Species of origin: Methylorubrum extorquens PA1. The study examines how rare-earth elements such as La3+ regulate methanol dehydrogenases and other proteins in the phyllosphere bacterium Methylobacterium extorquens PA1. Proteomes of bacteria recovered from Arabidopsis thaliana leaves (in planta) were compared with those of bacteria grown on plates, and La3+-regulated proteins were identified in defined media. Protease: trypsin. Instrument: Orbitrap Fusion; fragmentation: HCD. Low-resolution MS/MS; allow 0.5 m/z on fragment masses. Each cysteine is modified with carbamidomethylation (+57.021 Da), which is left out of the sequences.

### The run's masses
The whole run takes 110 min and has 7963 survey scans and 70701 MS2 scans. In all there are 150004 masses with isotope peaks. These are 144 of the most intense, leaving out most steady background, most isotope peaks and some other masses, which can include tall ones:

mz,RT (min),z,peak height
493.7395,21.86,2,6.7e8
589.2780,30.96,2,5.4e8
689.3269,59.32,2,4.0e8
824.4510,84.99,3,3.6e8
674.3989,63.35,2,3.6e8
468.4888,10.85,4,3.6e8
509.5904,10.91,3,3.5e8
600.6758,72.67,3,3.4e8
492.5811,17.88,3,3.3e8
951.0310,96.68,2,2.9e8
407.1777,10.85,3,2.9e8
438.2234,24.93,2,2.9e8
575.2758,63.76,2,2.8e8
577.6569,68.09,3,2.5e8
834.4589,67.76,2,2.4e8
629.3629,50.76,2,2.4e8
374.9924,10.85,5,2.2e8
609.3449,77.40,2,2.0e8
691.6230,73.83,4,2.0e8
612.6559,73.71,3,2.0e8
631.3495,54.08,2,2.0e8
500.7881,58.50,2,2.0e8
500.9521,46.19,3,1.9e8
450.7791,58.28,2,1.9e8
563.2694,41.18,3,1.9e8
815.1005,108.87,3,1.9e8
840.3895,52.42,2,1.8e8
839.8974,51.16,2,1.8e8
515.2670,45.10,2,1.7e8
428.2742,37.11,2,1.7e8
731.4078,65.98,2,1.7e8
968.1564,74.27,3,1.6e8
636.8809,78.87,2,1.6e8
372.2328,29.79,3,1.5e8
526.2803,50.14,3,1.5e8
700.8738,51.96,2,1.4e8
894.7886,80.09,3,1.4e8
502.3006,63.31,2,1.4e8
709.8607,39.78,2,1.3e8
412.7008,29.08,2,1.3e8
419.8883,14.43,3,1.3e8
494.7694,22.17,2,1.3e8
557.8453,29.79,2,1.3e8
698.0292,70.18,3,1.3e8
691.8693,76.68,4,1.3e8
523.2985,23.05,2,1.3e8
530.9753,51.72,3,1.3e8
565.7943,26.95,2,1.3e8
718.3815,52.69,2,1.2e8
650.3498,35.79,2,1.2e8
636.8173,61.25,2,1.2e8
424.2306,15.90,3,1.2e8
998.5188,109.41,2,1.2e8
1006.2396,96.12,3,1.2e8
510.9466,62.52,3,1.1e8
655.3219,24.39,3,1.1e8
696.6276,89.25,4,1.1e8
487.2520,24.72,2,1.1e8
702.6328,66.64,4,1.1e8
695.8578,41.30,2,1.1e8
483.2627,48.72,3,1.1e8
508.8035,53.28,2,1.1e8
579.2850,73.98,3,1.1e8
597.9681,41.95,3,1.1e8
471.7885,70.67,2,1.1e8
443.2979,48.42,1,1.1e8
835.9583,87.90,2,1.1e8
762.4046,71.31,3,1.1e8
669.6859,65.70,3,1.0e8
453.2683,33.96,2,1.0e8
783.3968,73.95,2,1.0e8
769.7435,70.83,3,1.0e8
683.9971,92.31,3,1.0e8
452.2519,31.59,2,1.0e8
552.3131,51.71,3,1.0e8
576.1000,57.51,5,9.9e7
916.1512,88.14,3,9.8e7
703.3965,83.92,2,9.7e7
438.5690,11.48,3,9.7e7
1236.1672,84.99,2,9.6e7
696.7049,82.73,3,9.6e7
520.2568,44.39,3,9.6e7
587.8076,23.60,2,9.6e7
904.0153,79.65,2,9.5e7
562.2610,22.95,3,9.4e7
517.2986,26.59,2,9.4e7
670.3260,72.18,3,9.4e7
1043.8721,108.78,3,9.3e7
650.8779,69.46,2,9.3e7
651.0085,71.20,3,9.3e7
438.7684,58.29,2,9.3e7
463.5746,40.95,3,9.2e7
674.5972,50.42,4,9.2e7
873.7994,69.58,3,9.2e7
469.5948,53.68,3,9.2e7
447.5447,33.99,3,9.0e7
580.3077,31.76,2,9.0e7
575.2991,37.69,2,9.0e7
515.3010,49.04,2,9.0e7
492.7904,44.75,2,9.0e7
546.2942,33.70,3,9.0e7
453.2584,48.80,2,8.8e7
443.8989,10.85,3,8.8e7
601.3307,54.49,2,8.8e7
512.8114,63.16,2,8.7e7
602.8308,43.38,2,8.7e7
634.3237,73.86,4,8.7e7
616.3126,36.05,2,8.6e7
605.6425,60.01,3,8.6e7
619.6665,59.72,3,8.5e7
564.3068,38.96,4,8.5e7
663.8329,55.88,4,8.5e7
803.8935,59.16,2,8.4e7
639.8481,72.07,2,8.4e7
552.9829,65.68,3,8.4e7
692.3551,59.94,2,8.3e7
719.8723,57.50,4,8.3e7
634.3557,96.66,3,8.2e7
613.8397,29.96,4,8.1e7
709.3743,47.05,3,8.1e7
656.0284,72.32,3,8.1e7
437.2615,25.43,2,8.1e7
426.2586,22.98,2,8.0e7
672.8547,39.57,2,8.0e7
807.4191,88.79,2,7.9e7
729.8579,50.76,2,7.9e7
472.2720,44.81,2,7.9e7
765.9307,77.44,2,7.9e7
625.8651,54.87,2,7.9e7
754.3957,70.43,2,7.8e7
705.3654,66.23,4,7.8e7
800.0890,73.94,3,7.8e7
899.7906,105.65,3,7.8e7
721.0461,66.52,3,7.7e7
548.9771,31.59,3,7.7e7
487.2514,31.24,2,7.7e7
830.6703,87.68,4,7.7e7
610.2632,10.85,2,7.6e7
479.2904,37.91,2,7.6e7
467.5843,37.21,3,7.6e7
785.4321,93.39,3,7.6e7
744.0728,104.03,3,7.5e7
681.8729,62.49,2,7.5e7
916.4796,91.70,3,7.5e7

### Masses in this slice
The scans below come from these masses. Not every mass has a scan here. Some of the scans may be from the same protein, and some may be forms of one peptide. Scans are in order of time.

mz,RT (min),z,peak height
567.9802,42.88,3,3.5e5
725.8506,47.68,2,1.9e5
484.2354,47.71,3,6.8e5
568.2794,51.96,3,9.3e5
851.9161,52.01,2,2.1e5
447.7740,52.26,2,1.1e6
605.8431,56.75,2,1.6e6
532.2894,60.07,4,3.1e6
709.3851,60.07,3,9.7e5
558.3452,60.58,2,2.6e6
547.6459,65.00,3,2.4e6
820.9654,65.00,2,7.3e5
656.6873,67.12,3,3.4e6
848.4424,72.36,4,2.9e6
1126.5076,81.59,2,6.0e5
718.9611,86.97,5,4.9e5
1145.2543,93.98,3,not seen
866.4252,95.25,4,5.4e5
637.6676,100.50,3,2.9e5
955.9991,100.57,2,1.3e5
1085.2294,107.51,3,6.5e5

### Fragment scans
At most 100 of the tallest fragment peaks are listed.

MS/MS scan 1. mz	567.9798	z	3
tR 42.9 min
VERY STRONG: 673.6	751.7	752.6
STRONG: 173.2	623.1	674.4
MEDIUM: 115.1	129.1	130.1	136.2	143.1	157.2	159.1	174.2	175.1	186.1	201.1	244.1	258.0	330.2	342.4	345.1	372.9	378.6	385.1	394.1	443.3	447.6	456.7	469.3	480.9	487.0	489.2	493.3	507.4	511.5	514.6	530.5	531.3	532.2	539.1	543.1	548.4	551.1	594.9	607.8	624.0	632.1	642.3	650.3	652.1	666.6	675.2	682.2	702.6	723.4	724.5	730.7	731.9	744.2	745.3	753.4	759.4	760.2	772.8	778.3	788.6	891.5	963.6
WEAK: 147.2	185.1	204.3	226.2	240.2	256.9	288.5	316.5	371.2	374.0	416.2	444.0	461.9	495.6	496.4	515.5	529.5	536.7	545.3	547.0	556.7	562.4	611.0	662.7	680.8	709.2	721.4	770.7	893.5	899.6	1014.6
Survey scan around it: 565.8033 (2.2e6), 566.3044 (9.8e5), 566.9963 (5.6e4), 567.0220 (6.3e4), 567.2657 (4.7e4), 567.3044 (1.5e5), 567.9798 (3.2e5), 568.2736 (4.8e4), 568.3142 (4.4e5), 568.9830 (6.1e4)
Peak identities: a2 (173.2); y1 (175.1); b2 (201.1); b3 (258.0); y7++ (394.1); y11++ (551.1); y13++ (623.1); y14++ (673.6); y15++ (723.4); y16++ (751.7)
Match: SLGVTGSAAGDRGLATIR
Confidence: 99%
Could also be: nothing close

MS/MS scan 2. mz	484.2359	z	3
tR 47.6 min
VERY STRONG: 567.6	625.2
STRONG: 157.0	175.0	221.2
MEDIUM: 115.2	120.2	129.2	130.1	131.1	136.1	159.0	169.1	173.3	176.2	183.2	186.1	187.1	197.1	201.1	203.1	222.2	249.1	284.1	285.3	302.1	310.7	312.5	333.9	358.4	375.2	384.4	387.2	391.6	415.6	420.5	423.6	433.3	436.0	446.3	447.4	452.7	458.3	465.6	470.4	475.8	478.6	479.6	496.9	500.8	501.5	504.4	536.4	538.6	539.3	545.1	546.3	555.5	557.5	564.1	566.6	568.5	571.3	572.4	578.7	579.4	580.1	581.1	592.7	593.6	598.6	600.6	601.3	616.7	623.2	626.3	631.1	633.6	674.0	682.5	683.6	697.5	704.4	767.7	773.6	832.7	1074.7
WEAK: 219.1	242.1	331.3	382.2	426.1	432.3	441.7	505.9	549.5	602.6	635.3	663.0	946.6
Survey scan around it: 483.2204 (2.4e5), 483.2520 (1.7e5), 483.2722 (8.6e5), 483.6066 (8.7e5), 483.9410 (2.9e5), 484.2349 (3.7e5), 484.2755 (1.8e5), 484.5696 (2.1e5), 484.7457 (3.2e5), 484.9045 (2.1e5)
Peak identities: imm(F) (120.2); y1-H2O (157.0); y1 (175.0); b2 (203.1); y3 or b4 (375.2); y4 (446.3); y4 M+1 (447.4); b10++ or y9++ (538.6); y5 (545.1); y5 M+1 (546.3); y10++ (567.6); y11++ (625.2); y12++ (682.5)
Match: SDDGFRLDVAAER
Confidence: 99%
Could also be: nothing close

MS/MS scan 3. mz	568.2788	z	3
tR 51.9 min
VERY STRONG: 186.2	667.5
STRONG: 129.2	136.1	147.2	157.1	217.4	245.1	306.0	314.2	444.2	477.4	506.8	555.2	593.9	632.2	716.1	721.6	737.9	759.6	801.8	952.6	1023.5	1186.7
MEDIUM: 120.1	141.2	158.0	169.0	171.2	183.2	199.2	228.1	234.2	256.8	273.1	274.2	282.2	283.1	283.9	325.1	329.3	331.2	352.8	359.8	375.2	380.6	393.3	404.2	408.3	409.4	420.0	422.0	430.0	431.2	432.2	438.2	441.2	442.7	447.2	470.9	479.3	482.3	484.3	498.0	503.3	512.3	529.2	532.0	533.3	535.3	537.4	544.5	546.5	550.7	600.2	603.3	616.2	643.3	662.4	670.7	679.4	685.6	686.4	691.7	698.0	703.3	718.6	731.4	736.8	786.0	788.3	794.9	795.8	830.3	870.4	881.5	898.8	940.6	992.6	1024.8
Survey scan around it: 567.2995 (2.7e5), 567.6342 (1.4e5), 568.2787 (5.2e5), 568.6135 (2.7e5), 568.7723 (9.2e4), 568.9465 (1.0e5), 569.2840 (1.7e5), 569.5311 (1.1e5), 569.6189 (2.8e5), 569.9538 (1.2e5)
Peak identities: imm(F) (120.1); y1-H2O (129.2); imm(Y) (136.1); y1 (147.2); b2 (186.2); a3 (245.1); b3 (273.1); y7++ (441.2); y13+++ (506.8); y9++ (512.3); y5-H2O (537.4); y5 (555.2); y10++ (593.9); b11++ (643.3); y11++ (667.5); y12++ (716.1); y6 (718.6); y13++ (759.6); y7 (881.5); y8 (952.6); y9 (1023.5); y10 (1186.7)
Match: ANSPFYAAYYHTVAK
Confidence: 99%
Could also be: nothing close

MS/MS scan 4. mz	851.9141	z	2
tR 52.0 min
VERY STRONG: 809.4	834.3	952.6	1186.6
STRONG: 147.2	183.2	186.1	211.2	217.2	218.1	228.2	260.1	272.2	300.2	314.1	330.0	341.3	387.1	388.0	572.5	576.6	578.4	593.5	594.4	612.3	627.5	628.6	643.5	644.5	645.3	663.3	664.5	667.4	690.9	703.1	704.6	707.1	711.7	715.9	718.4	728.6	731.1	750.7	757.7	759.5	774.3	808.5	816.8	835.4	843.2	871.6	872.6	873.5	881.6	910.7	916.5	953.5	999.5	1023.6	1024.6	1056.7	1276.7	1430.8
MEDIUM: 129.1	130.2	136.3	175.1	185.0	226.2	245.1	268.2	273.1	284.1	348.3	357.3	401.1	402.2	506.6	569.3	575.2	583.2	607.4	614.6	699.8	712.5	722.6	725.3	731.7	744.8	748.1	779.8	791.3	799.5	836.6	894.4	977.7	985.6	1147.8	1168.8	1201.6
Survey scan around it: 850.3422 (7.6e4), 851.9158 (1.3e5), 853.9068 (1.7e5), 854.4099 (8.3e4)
Same neutral mass as scan 3, at another charge and at about the same time. Shared peaks include scan 3's y6, y7, y8, y9, y10, y11++, y12++ and y13++.
Peak identities: y1-H2O (129.1); y1-NH3 (130.2); imm(Y) (136.3); y1 (147.2); b2 (186.1); b11++ (643.5); y11++ (667.4); y12++ (715.9); y6 (718.4); y13++ (759.5); y14++ (816.8); prec-H2O++ (843.2); y7 (881.6); y8 (952.6); y8 M+1 (953.5); b9 (985.6); y9 (1023.6); y9 M+1 (1024.6); y10 (1186.6); y12 (1430.8)
Match: ANSPFYAAYYHTVAK
Confidence: 99%
Could also be: nothing close

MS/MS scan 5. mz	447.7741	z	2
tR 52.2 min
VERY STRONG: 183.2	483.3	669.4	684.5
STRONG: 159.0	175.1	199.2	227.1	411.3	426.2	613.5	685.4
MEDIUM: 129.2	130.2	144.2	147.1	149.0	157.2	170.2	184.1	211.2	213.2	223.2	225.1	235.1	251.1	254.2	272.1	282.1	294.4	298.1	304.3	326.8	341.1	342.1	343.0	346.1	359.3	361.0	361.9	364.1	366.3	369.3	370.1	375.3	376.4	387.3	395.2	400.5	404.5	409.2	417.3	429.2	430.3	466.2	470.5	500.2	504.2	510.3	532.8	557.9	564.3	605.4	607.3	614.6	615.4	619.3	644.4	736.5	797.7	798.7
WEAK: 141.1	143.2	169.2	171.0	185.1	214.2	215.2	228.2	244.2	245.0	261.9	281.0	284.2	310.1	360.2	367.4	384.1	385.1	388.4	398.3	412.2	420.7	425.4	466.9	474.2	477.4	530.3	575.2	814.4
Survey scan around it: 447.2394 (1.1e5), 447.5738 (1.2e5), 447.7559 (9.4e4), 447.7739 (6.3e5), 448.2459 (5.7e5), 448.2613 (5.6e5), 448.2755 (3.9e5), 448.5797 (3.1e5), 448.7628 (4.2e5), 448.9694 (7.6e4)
Peak identities: y1 (175.1); a2 (183.2); b2 (211.2); a3 (254.2); b3 (282.1); y6++ (343.0); y3-NH3 (370.1); y3 (387.3); y3 M+1 (388.4); b4 (395.2); y4 (500.2); b6 (605.4); y5 (613.5); y5 M+1 (614.6); y6 (684.5); y6 M+1 (685.4); y7 (797.7); y7 M+1 (798.7)
Match: PIALLPDR
Confidence: 99%
Could also be: nothing close

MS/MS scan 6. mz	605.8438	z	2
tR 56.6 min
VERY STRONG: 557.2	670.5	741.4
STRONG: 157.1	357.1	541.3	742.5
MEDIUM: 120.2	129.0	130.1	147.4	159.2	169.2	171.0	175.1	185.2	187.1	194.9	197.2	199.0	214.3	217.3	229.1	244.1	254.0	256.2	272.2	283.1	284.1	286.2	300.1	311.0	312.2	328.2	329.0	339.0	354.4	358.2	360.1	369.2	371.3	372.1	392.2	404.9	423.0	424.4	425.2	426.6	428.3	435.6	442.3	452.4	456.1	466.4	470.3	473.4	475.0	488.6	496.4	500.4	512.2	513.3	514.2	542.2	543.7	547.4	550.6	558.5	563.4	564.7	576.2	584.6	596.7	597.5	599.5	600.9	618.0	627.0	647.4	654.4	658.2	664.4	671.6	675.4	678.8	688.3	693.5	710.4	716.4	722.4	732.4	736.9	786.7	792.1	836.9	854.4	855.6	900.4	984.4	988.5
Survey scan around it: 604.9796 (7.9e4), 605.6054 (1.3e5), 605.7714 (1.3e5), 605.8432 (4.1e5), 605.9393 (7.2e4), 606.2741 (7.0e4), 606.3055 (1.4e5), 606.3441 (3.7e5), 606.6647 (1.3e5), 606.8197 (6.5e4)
Peak identities: y1-H2O (157.1); b2 (171.0); y1 (175.1); y2-H2O (256.2); b3 (286.2); b4 (357.1); b4 M+1 (358.2); y3 (371.3); y3 M+1 (372.1); a5 (442.3); b5 (470.3); y4 (500.4); b6 (541.3); b6 M+1 (542.2); y5 (557.2); b7 (654.4); y6 (670.5); y6 M+1 (671.6); b8-H2O (693.5); y7 (741.4); y7 M+1 (742.5); y8 (854.4); y8 M+1 (855.6)
Match: LGDALAIGEPVR
Confidence: 99%
Could also be: nothing close

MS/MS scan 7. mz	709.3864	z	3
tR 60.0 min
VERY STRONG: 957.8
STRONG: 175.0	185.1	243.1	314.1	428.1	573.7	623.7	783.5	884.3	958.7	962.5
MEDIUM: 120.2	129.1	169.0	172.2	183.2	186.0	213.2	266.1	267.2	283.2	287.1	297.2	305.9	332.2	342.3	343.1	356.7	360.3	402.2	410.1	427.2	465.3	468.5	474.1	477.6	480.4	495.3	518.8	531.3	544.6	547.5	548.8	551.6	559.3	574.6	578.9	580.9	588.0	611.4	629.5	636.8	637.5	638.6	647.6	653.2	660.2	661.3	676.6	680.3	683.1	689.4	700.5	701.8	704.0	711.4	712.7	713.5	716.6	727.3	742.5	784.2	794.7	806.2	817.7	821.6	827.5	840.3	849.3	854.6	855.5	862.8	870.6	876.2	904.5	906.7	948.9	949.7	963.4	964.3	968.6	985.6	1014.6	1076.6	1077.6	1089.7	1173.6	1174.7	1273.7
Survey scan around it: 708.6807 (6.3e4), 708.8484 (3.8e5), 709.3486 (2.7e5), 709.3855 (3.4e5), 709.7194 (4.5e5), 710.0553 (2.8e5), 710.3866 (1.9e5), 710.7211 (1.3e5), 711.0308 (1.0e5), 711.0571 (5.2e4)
Peak identities: imm(F) (120.2); y1 (175.0); a2 (185.1); b2 (213.2); a3 (332.2); b3-H2O (342.3); b3 (360.3); y4 (474.1); y9++ (477.6); b8++ (480.4); b5 (559.3); y5 (611.4); b11++ (636.8); y13++ (727.3); y7 (783.5); y8 (854.6); b16++ (862.8); y16++ (884.3); y17++ (957.8); b10 (1173.6)
Match: VIFAQDRETLVAATHALDR
Confidence: 99%
Could also be: nothing close

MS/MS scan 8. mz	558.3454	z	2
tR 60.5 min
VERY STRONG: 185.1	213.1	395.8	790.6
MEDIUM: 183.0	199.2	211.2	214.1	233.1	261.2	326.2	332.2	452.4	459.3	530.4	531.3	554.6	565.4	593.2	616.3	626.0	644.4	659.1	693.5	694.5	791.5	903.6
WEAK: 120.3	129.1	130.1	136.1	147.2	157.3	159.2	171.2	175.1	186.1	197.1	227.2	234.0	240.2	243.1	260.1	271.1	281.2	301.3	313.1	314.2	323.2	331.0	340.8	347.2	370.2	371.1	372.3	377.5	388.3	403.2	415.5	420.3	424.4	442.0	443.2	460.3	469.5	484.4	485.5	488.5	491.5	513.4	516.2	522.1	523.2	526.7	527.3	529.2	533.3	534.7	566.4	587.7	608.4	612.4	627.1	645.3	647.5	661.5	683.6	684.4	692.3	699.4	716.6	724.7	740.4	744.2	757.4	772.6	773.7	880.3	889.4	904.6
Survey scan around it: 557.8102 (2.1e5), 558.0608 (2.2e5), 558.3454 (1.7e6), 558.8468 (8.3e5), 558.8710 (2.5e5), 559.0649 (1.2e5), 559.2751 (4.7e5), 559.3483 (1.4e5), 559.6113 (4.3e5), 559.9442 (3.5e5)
Peak identities: y1-H2O (129.1); imm(Y) (136.1); y1 (147.2); a2 (185.1); b2 (213.1); b3 (326.2); y3 (388.3); y7++ (395.8); y8++ (452.4); y4 (459.3); y4 M+1 (460.3); y5 (530.4); y5 M+1 (531.3); y6 (693.5); y6 M+1 (694.5); y7 (790.6); y7 M+1 (791.5); y8 (903.6); y8 M+1 (904.6)
Match: VILPYAAQLK
Confidence: 99%
Could also be: nothing close

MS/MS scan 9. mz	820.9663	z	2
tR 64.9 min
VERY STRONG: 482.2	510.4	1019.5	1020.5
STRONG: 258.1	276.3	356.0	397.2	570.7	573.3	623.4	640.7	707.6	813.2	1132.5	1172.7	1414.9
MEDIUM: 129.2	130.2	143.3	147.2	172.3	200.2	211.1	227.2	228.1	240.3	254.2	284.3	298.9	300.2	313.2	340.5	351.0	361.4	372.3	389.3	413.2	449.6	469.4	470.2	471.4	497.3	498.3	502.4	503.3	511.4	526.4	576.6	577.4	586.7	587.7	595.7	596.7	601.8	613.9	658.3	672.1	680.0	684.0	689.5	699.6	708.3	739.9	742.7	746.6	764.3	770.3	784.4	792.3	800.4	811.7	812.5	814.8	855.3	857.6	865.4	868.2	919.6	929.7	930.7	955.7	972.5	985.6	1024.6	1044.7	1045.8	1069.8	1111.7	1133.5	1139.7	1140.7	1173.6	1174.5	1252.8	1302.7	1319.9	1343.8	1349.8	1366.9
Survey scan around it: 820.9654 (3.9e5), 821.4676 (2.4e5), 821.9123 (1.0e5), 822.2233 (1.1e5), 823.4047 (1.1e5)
Peak identities: y1-H2O (129.2); y1 (147.2); a2 (200.2); b2-NH3 (211.1); b2 (228.1); y2-H2O (258.1); y2 (276.3); b4 (356.0); y3-NH3 (372.3); y3 (389.3); b5 (469.4); y4 (502.4); y5 (573.3); y13++ (672.1); y14++ (707.6); y7-NH3 (784.4); y9 (929.7); y10 (1044.7); b12 (1139.7); b12 M+1 (1140.7); y11 (1172.7); y11 M+1 (1173.6); b13 (1252.8)
Match: NIAGIKDAGIDALIEK
Confidence: 99%
Could also be: nothing close

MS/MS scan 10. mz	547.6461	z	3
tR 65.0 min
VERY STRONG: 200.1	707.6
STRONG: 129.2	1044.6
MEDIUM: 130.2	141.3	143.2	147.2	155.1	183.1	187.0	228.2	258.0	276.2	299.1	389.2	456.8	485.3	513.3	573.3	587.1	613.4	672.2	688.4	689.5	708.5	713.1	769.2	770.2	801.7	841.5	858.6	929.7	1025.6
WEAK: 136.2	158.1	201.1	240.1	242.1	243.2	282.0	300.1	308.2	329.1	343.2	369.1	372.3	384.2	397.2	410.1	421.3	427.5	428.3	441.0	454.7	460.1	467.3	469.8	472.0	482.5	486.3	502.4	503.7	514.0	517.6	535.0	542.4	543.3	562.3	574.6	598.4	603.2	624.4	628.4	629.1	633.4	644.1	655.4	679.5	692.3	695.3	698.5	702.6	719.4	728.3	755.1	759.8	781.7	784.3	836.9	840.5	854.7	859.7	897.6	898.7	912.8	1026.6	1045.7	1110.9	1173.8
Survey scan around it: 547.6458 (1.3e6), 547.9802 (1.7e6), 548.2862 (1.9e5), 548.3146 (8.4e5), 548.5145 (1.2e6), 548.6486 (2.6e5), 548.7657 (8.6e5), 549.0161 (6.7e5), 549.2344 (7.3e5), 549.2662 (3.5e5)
Same neutral mass as scan 9, at another charge and at about the same time. Recurring here: scan 9's y2, y3, y4, y5, y9, y10, y13++ and y14++.
Peak identities: y1-H2O (129.2); y1 (147.2); a2 (200.1); b2 (228.2); y2 (276.2); b3 or b6++ (299.1); y3 (389.2); y4-NH3 (485.3); y4 (502.4); y5 (573.3); y11++ (587.1); y13++ (672.2); y6 (688.4); y6 M+1 (689.5); y14++ (707.6); b9 (840.5); y8 (858.6); y8 M+1 (859.7); y9 (929.7); y10 (1044.6); y10 M+1 (1045.7)
Match: NIAGIKDAGIDALIEK
Confidence: 99%
Could also be: nothing close

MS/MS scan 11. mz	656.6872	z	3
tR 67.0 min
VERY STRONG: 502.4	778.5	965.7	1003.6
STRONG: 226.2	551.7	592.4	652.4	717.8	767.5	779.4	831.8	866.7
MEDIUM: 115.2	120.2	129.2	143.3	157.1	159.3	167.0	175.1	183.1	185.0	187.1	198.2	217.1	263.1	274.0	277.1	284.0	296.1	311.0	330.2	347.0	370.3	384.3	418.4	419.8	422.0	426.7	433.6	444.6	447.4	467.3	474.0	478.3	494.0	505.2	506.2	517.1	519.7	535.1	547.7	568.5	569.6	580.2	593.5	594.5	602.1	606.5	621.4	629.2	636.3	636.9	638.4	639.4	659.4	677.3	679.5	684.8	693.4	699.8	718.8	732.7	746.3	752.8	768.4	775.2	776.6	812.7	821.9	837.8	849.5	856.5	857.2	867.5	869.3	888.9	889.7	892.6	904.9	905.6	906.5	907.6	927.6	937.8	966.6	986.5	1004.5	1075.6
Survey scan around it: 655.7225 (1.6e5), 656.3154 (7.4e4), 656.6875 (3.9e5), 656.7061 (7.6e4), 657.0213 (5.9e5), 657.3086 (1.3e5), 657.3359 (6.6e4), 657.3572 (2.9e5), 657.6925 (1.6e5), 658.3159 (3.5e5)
Peak identities: imm(F) (120.2); a2 or y1-H2O (157.1); imm(W) (159.3); y1 (175.1); b6++ (311.0); y3-NH3 (330.2); b7++ (384.3); y4 (418.4); y9++ (502.4); y5 (505.2); y10++ (551.7); y6 (592.4); y6 M+1 (593.5); b7 (767.5); b7 M+1 (768.4); y7 (778.5); y7 M+1 (779.4); b8-NH3 (849.5); b8 (866.7); b8 M+1 (867.5); y16++ (892.6); y8 (906.5); b9 (965.7); b9 M+1 (966.6); y9 (1003.6); y9 M+1 (1004.5)
Match: ALLAHNFVVPQWSSAATR
Confidence: 99%
Could also be: nothing close

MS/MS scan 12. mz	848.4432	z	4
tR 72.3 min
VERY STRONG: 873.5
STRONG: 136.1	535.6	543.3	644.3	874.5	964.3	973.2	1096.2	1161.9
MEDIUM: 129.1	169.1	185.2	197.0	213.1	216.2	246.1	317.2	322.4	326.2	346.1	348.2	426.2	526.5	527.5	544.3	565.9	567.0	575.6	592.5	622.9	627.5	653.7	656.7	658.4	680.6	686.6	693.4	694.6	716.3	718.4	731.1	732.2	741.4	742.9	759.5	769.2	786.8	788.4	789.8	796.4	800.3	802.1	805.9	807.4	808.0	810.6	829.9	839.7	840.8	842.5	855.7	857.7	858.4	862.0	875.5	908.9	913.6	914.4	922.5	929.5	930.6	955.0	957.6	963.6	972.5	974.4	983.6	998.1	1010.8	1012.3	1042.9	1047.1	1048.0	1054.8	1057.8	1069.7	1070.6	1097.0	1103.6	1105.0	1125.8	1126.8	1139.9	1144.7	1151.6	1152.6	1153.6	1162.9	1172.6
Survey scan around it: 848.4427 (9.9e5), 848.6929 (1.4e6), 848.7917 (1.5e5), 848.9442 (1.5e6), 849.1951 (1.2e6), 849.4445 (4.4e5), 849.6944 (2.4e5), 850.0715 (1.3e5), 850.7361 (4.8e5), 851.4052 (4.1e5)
Peak identities: imm(Y) (136.1); a2 (185.2); b2 (213.1); y2 (246.1); y3 (317.2); b3 (326.2); y10++ (535.6); y5 (543.3); y5 M+1 (544.3); y11++ (592.5); y6 (644.3); y7 (759.5); b15++ or b22+++ (807.4); y15++ (839.7); b16++ (857.7); y8 (873.5); y8 M+1 (874.5); y17++ or b18-H2O++ (963.6); y9 (972.5); y10 (1069.7); b20++ (1105.0); b10 (1125.8); b10 M+1 (1126.8); b21++ (1161.9)
Match: VILESVKDKLPGSVFTETYTNPVNDTPEAAR
Confidence: 99%
Could also be: nothing close

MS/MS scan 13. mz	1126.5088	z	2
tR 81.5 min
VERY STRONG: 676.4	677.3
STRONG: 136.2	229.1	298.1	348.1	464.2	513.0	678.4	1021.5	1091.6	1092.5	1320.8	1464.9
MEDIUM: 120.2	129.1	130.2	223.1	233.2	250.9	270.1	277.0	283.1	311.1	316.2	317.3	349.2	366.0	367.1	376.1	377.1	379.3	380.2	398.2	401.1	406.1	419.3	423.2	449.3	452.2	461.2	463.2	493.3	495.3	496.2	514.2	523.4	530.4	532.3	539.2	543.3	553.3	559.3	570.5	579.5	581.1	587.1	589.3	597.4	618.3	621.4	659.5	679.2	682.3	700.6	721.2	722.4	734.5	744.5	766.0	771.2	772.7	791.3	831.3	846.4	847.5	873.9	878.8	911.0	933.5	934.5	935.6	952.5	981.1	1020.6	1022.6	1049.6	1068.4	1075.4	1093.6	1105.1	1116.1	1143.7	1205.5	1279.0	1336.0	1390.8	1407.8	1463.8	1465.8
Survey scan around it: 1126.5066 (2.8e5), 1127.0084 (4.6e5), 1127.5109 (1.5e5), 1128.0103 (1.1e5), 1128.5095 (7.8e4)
Peak identities: imm(F) (120.2); y1-H2O (129.1); imm(Y) (136.2); b2 (229.1); b3-H2O (298.1); b3 (316.2); b4-H2O (461.2); y4 (464.2); y5 (579.5); y6 (676.4); b7 or y8 (846.4); b8 or y9 (933.5); y10 or a9 (1020.6); y11 (1091.6); b10-H2O (1143.7); y15 or b14 (1463.8)
Match: IDSYFYGSDLASSGLPDGMEK
Confidence: 99%
Could also be: nothing close

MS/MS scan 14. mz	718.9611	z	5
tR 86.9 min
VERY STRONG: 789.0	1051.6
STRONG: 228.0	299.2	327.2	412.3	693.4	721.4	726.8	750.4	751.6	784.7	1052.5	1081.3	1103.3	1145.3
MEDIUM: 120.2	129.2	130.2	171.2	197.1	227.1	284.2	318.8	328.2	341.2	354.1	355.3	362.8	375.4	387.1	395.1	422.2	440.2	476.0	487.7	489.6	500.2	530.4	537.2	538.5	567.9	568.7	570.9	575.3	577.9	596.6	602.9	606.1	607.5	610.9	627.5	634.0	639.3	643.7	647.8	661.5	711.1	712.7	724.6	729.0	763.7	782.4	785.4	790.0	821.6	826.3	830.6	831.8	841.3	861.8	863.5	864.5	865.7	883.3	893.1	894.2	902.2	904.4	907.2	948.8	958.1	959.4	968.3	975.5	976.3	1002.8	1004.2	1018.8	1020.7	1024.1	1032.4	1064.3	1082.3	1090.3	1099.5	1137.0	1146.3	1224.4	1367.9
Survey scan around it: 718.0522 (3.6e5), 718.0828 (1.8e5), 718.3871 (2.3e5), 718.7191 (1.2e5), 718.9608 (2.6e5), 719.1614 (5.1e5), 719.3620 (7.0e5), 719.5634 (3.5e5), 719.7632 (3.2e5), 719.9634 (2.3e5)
Peak identities: imm(F) (120.2); b2 (171.2); b3 (284.2); b4 (341.2); y3 (422.2); b5 (440.2); y4 or b6 (537.2); y6 (693.4); y7 (750.4); y7 M+1 (751.6); b17-H2O++ (821.6); b17++ (830.6); y8 (863.5); b11 (1051.6); b11 M+1 (1052.5); y31+++ (1103.3)
Match: IGLGVPEGGRDFAFGDAFPHEALMDQLGGVDFKK
Confidence: 99%
Could also be: nothing close

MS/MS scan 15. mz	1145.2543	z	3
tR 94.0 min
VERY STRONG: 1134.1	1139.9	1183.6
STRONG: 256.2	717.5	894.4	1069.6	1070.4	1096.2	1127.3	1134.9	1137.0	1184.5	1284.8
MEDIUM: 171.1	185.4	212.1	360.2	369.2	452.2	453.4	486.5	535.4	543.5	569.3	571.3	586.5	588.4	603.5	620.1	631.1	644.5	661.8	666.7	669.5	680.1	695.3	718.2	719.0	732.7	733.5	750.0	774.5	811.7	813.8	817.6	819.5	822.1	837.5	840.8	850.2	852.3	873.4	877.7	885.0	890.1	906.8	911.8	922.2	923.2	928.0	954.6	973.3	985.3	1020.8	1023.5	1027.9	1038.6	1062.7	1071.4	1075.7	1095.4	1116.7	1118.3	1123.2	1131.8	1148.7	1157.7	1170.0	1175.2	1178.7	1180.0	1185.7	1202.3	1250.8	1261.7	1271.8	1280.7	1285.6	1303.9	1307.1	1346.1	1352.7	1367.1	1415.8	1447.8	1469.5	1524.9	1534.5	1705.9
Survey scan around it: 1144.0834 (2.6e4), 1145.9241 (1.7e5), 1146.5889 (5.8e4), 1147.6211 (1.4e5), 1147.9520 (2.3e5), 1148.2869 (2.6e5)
Peak identities: b2 (256.2); b3 (369.2); y10++ (535.4); y5 (543.5); y6 (644.5); y8 (873.4); y16++ (890.1); y9-H2O or y17-H2O++ (954.6); b18-H2O++ (985.3); b9-NH3 (1038.6); y10 (1069.6); b19++ (1075.7); y11 (1183.6); y11 M+1 (1184.5); y12 (1284.8); y13 (1447.8)
Match: (carb)-VILESVKDKLPGSVFTETYTNPVNDTPEAAR
Confidence: 35%
Could also be: anything else - 65%

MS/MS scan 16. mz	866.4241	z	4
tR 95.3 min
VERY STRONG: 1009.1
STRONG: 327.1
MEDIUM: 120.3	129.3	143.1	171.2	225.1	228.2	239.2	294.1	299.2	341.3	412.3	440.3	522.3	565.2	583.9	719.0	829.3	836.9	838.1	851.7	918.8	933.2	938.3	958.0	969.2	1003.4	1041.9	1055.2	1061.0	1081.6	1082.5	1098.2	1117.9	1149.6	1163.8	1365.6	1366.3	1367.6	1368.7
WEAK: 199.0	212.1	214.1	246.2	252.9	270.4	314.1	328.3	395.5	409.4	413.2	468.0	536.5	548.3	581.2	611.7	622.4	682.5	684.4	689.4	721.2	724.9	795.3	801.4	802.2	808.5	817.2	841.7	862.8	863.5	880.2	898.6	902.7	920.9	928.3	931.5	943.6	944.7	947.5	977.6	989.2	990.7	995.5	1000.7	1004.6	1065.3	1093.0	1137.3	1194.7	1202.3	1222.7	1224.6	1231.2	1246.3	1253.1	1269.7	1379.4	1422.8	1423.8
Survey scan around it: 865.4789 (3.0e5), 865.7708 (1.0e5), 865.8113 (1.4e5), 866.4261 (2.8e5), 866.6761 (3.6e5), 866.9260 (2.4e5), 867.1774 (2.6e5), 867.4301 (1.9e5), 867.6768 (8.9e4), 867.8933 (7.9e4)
Against scan 14, the neutral mass is about 128.10 Da lighter. Recurring here: scan 14's b2, b4 and b5. Moved by the same mass: scan 14's y3 to 294.1 (y2 here), y6 to 565.2 (y5 here), y7 to 622.4 (y6 here).
Peak identities: a2 (143.1); b2 (171.2); y2 (294.1); b4 (341.3); a5 (412.3); b5 (440.3); y5 (565.2); y6 (622.4); b24+++ or y15++ (829.3); y26+++ (933.2); y17++ (938.3); y18++ (995.5); y29+++ (1041.9); y11 (1222.7); b13 (1269.7); y13 (1422.8)
Match: IGLGVPEGGRDFAFGDAFPHEALMDQLGGVDFK
Confidence: 99%
Could also be: nothing close

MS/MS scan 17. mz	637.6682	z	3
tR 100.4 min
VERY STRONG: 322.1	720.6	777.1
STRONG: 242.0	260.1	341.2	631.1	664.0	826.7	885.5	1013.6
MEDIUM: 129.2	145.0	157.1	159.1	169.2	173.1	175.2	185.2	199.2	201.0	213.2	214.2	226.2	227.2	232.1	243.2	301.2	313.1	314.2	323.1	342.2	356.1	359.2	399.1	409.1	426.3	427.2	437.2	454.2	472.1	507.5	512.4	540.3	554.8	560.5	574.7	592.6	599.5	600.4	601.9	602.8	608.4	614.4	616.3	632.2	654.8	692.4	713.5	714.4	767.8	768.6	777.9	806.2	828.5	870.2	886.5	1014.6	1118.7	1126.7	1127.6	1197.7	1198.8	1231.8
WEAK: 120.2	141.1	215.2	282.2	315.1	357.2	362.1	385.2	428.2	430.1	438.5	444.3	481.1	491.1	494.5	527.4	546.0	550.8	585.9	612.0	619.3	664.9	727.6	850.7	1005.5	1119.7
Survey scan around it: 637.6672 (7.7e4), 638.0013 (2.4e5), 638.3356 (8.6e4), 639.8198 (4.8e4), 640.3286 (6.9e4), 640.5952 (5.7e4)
Peak identities: imm(F) (120.2); y1-H2O (157.1); b2 (173.1); y1 (175.2); a3 (232.1); b3-H2O (242.0); b3 (260.1); y2 (322.1); b4-H2O (341.2); b4 (359.2); y3 (437.2); b5 (472.1); y8++ (507.5); y10++ or y16+++ (599.5); y11++ (664.0); y5 (713.5); y12++ (720.6); y13++ (777.1); y14++ (826.7); y6 (828.5); y15++ (870.2); y7 (885.5); y7 M+1 (886.5); y8 (1013.6); y8 M+1 (1014.6); y9 (1126.7); y9 M+1 (1127.6); y10 (1197.7)
Match: DGSVLLEALKGDLYDFR
Confidence: 99%
Could also be: nothing close

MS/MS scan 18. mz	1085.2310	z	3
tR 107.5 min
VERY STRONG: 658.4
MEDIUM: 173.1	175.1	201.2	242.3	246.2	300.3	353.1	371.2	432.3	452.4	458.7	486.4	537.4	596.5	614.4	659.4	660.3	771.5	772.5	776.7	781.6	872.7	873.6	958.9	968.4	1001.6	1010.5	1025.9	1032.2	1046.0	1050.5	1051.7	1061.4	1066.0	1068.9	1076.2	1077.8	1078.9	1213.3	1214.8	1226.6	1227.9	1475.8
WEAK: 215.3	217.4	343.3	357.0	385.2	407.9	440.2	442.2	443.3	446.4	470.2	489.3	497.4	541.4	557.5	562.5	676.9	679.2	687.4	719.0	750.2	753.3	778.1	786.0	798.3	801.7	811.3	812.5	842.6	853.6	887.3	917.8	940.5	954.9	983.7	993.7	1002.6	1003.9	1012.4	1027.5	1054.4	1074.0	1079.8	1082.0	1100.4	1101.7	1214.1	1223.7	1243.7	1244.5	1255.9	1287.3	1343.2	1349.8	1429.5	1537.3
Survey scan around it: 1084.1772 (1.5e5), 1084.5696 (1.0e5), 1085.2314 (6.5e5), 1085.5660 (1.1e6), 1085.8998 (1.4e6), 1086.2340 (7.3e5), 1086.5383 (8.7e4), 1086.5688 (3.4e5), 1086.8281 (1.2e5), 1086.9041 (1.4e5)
Peak identities: y1 (175.1); b2 (201.2); y2 (246.2); b3 (300.3); b4 (371.2); y4 (432.3); b5-H2O (452.4); b6 (557.5); b7 (614.4); y6 (658.4); y6 M+1 (659.4); y7 (771.5); y7 M+1 (772.5); y8 (872.7); y9 (1001.6); y9 M+1 (1002.6); y13 (1475.8)
Match: TVVAVSGPDALPFLQGILTCNVETLPEGEAR
Confidence: 99%
Could also be: nothing close

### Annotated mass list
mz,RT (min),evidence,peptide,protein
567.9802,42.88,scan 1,SLGVTGSAAGDRGLATIR,Folate-binding protein YgfZ (A0AAX3WEW1)
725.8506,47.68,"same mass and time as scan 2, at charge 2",SDDGFRLDVAAER,Folate-binding protein YgfZ (A0AAX3WEW1)
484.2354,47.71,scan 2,SDDGFRLDVAAER,Folate-binding protein YgfZ (A0AAX3WEW1)
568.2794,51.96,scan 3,ANSPFYAAYYHTVAK,ABC transporter substrate-binding protein (A0AAX3WHR3)
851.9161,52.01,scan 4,ANSPFYAAYYHTVAK,ABC transporter substrate-binding protein (A0AAX3WHR3)
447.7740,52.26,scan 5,PIALLPDR,Folate-binding protein YgfZ (A0AAX3WEW1)
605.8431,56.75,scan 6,LGDALAIGEPVR,Folate-binding protein YgfZ (A0AAX3WEW1)
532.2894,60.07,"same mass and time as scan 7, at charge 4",VIFAQDRETLVAATHALDR,ABC transporter substrate-binding protein (A0AAX3WHR3)
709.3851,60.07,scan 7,VIFAQDRETLVAATHALDR,ABC transporter substrate-binding protein (A0AAX3WHR3)
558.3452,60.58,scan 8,VILPYAAQLK,ABC transporter substrate-binding protein (A0AAX3WHR3)
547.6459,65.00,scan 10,NIAGIKDAGIDALIEK,ABC transporter substrate-binding protein (A0AAX3WHR3)
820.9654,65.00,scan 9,NIAGIKDAGIDALIEK,ABC transporter substrate-binding protein (A0AAX3WHR3)
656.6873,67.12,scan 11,ALLAHNFVVPQWSSAATR,ABC transporter substrate-binding protein (A0AAX3WHR3)
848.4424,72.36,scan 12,VILESVKDKLPGSVFTETYTNPVNDTPEAAR,ABC transporter substrate-binding protein (A0AAX3WHR3)
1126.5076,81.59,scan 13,IDSYFYGSDLASSGLPDGMEK,ABC transporter substrate-binding protein (A0AAX3WHR3)
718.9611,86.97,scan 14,IGLGVPEGGRDFAFGDAFPHEALMDQLGGVDFKK,Folate-binding protein YgfZ (A0AAX3WEW1)
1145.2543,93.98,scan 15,(carb)-VILESVKDKLPGSVFTETYTNPVNDTPEAAR (only a guess),"ABC transporter substrate-binding protein (A0AAX3WHR3), if the peptide is right"
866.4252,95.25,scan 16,IGLGVPEGGRDFAFGDAFPHEALMDQLGGVDFK,Folate-binding protein YgfZ (A0AAX3WEW1)
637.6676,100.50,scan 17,DGSVLLEALKGDLYDFR,ABC transporter substrate-binding protein (A0AAX3WHR3)
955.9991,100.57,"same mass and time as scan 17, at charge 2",DGSVLLEALKGDLYDFR,ABC transporter substrate-binding protein (A0AAX3WHR3)
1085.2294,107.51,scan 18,TVVAVSGPDALPFLQGILTCNVETLPEGEAR,Folate-binding protein YgfZ (A0AAX3WEW1)

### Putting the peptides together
- Scans 1, 2, 5, 6, 14, 16 and 18: 7 peptides of Folate-binding protein YgfZ (KEC54_24085, A0AAX3WEW1, Methylorubrum extorquens). These scans cover residues 2-40, 60-72, 148-181, 226-243 and 247-258 of its 284 residues.
- Scans 3, 4, 7, 8, 9, 10, 11, 12, 13 and 17: 8 peptides of ABC transporter substrate-binding protein (KEC54_01460, A0AAX3WHR3, Methylorubrum extorquens). These scans cover residues 170-184, 289-305, 383-434, 479-488 and 546-598 of its 637 residues. Scan 15 may belong here too.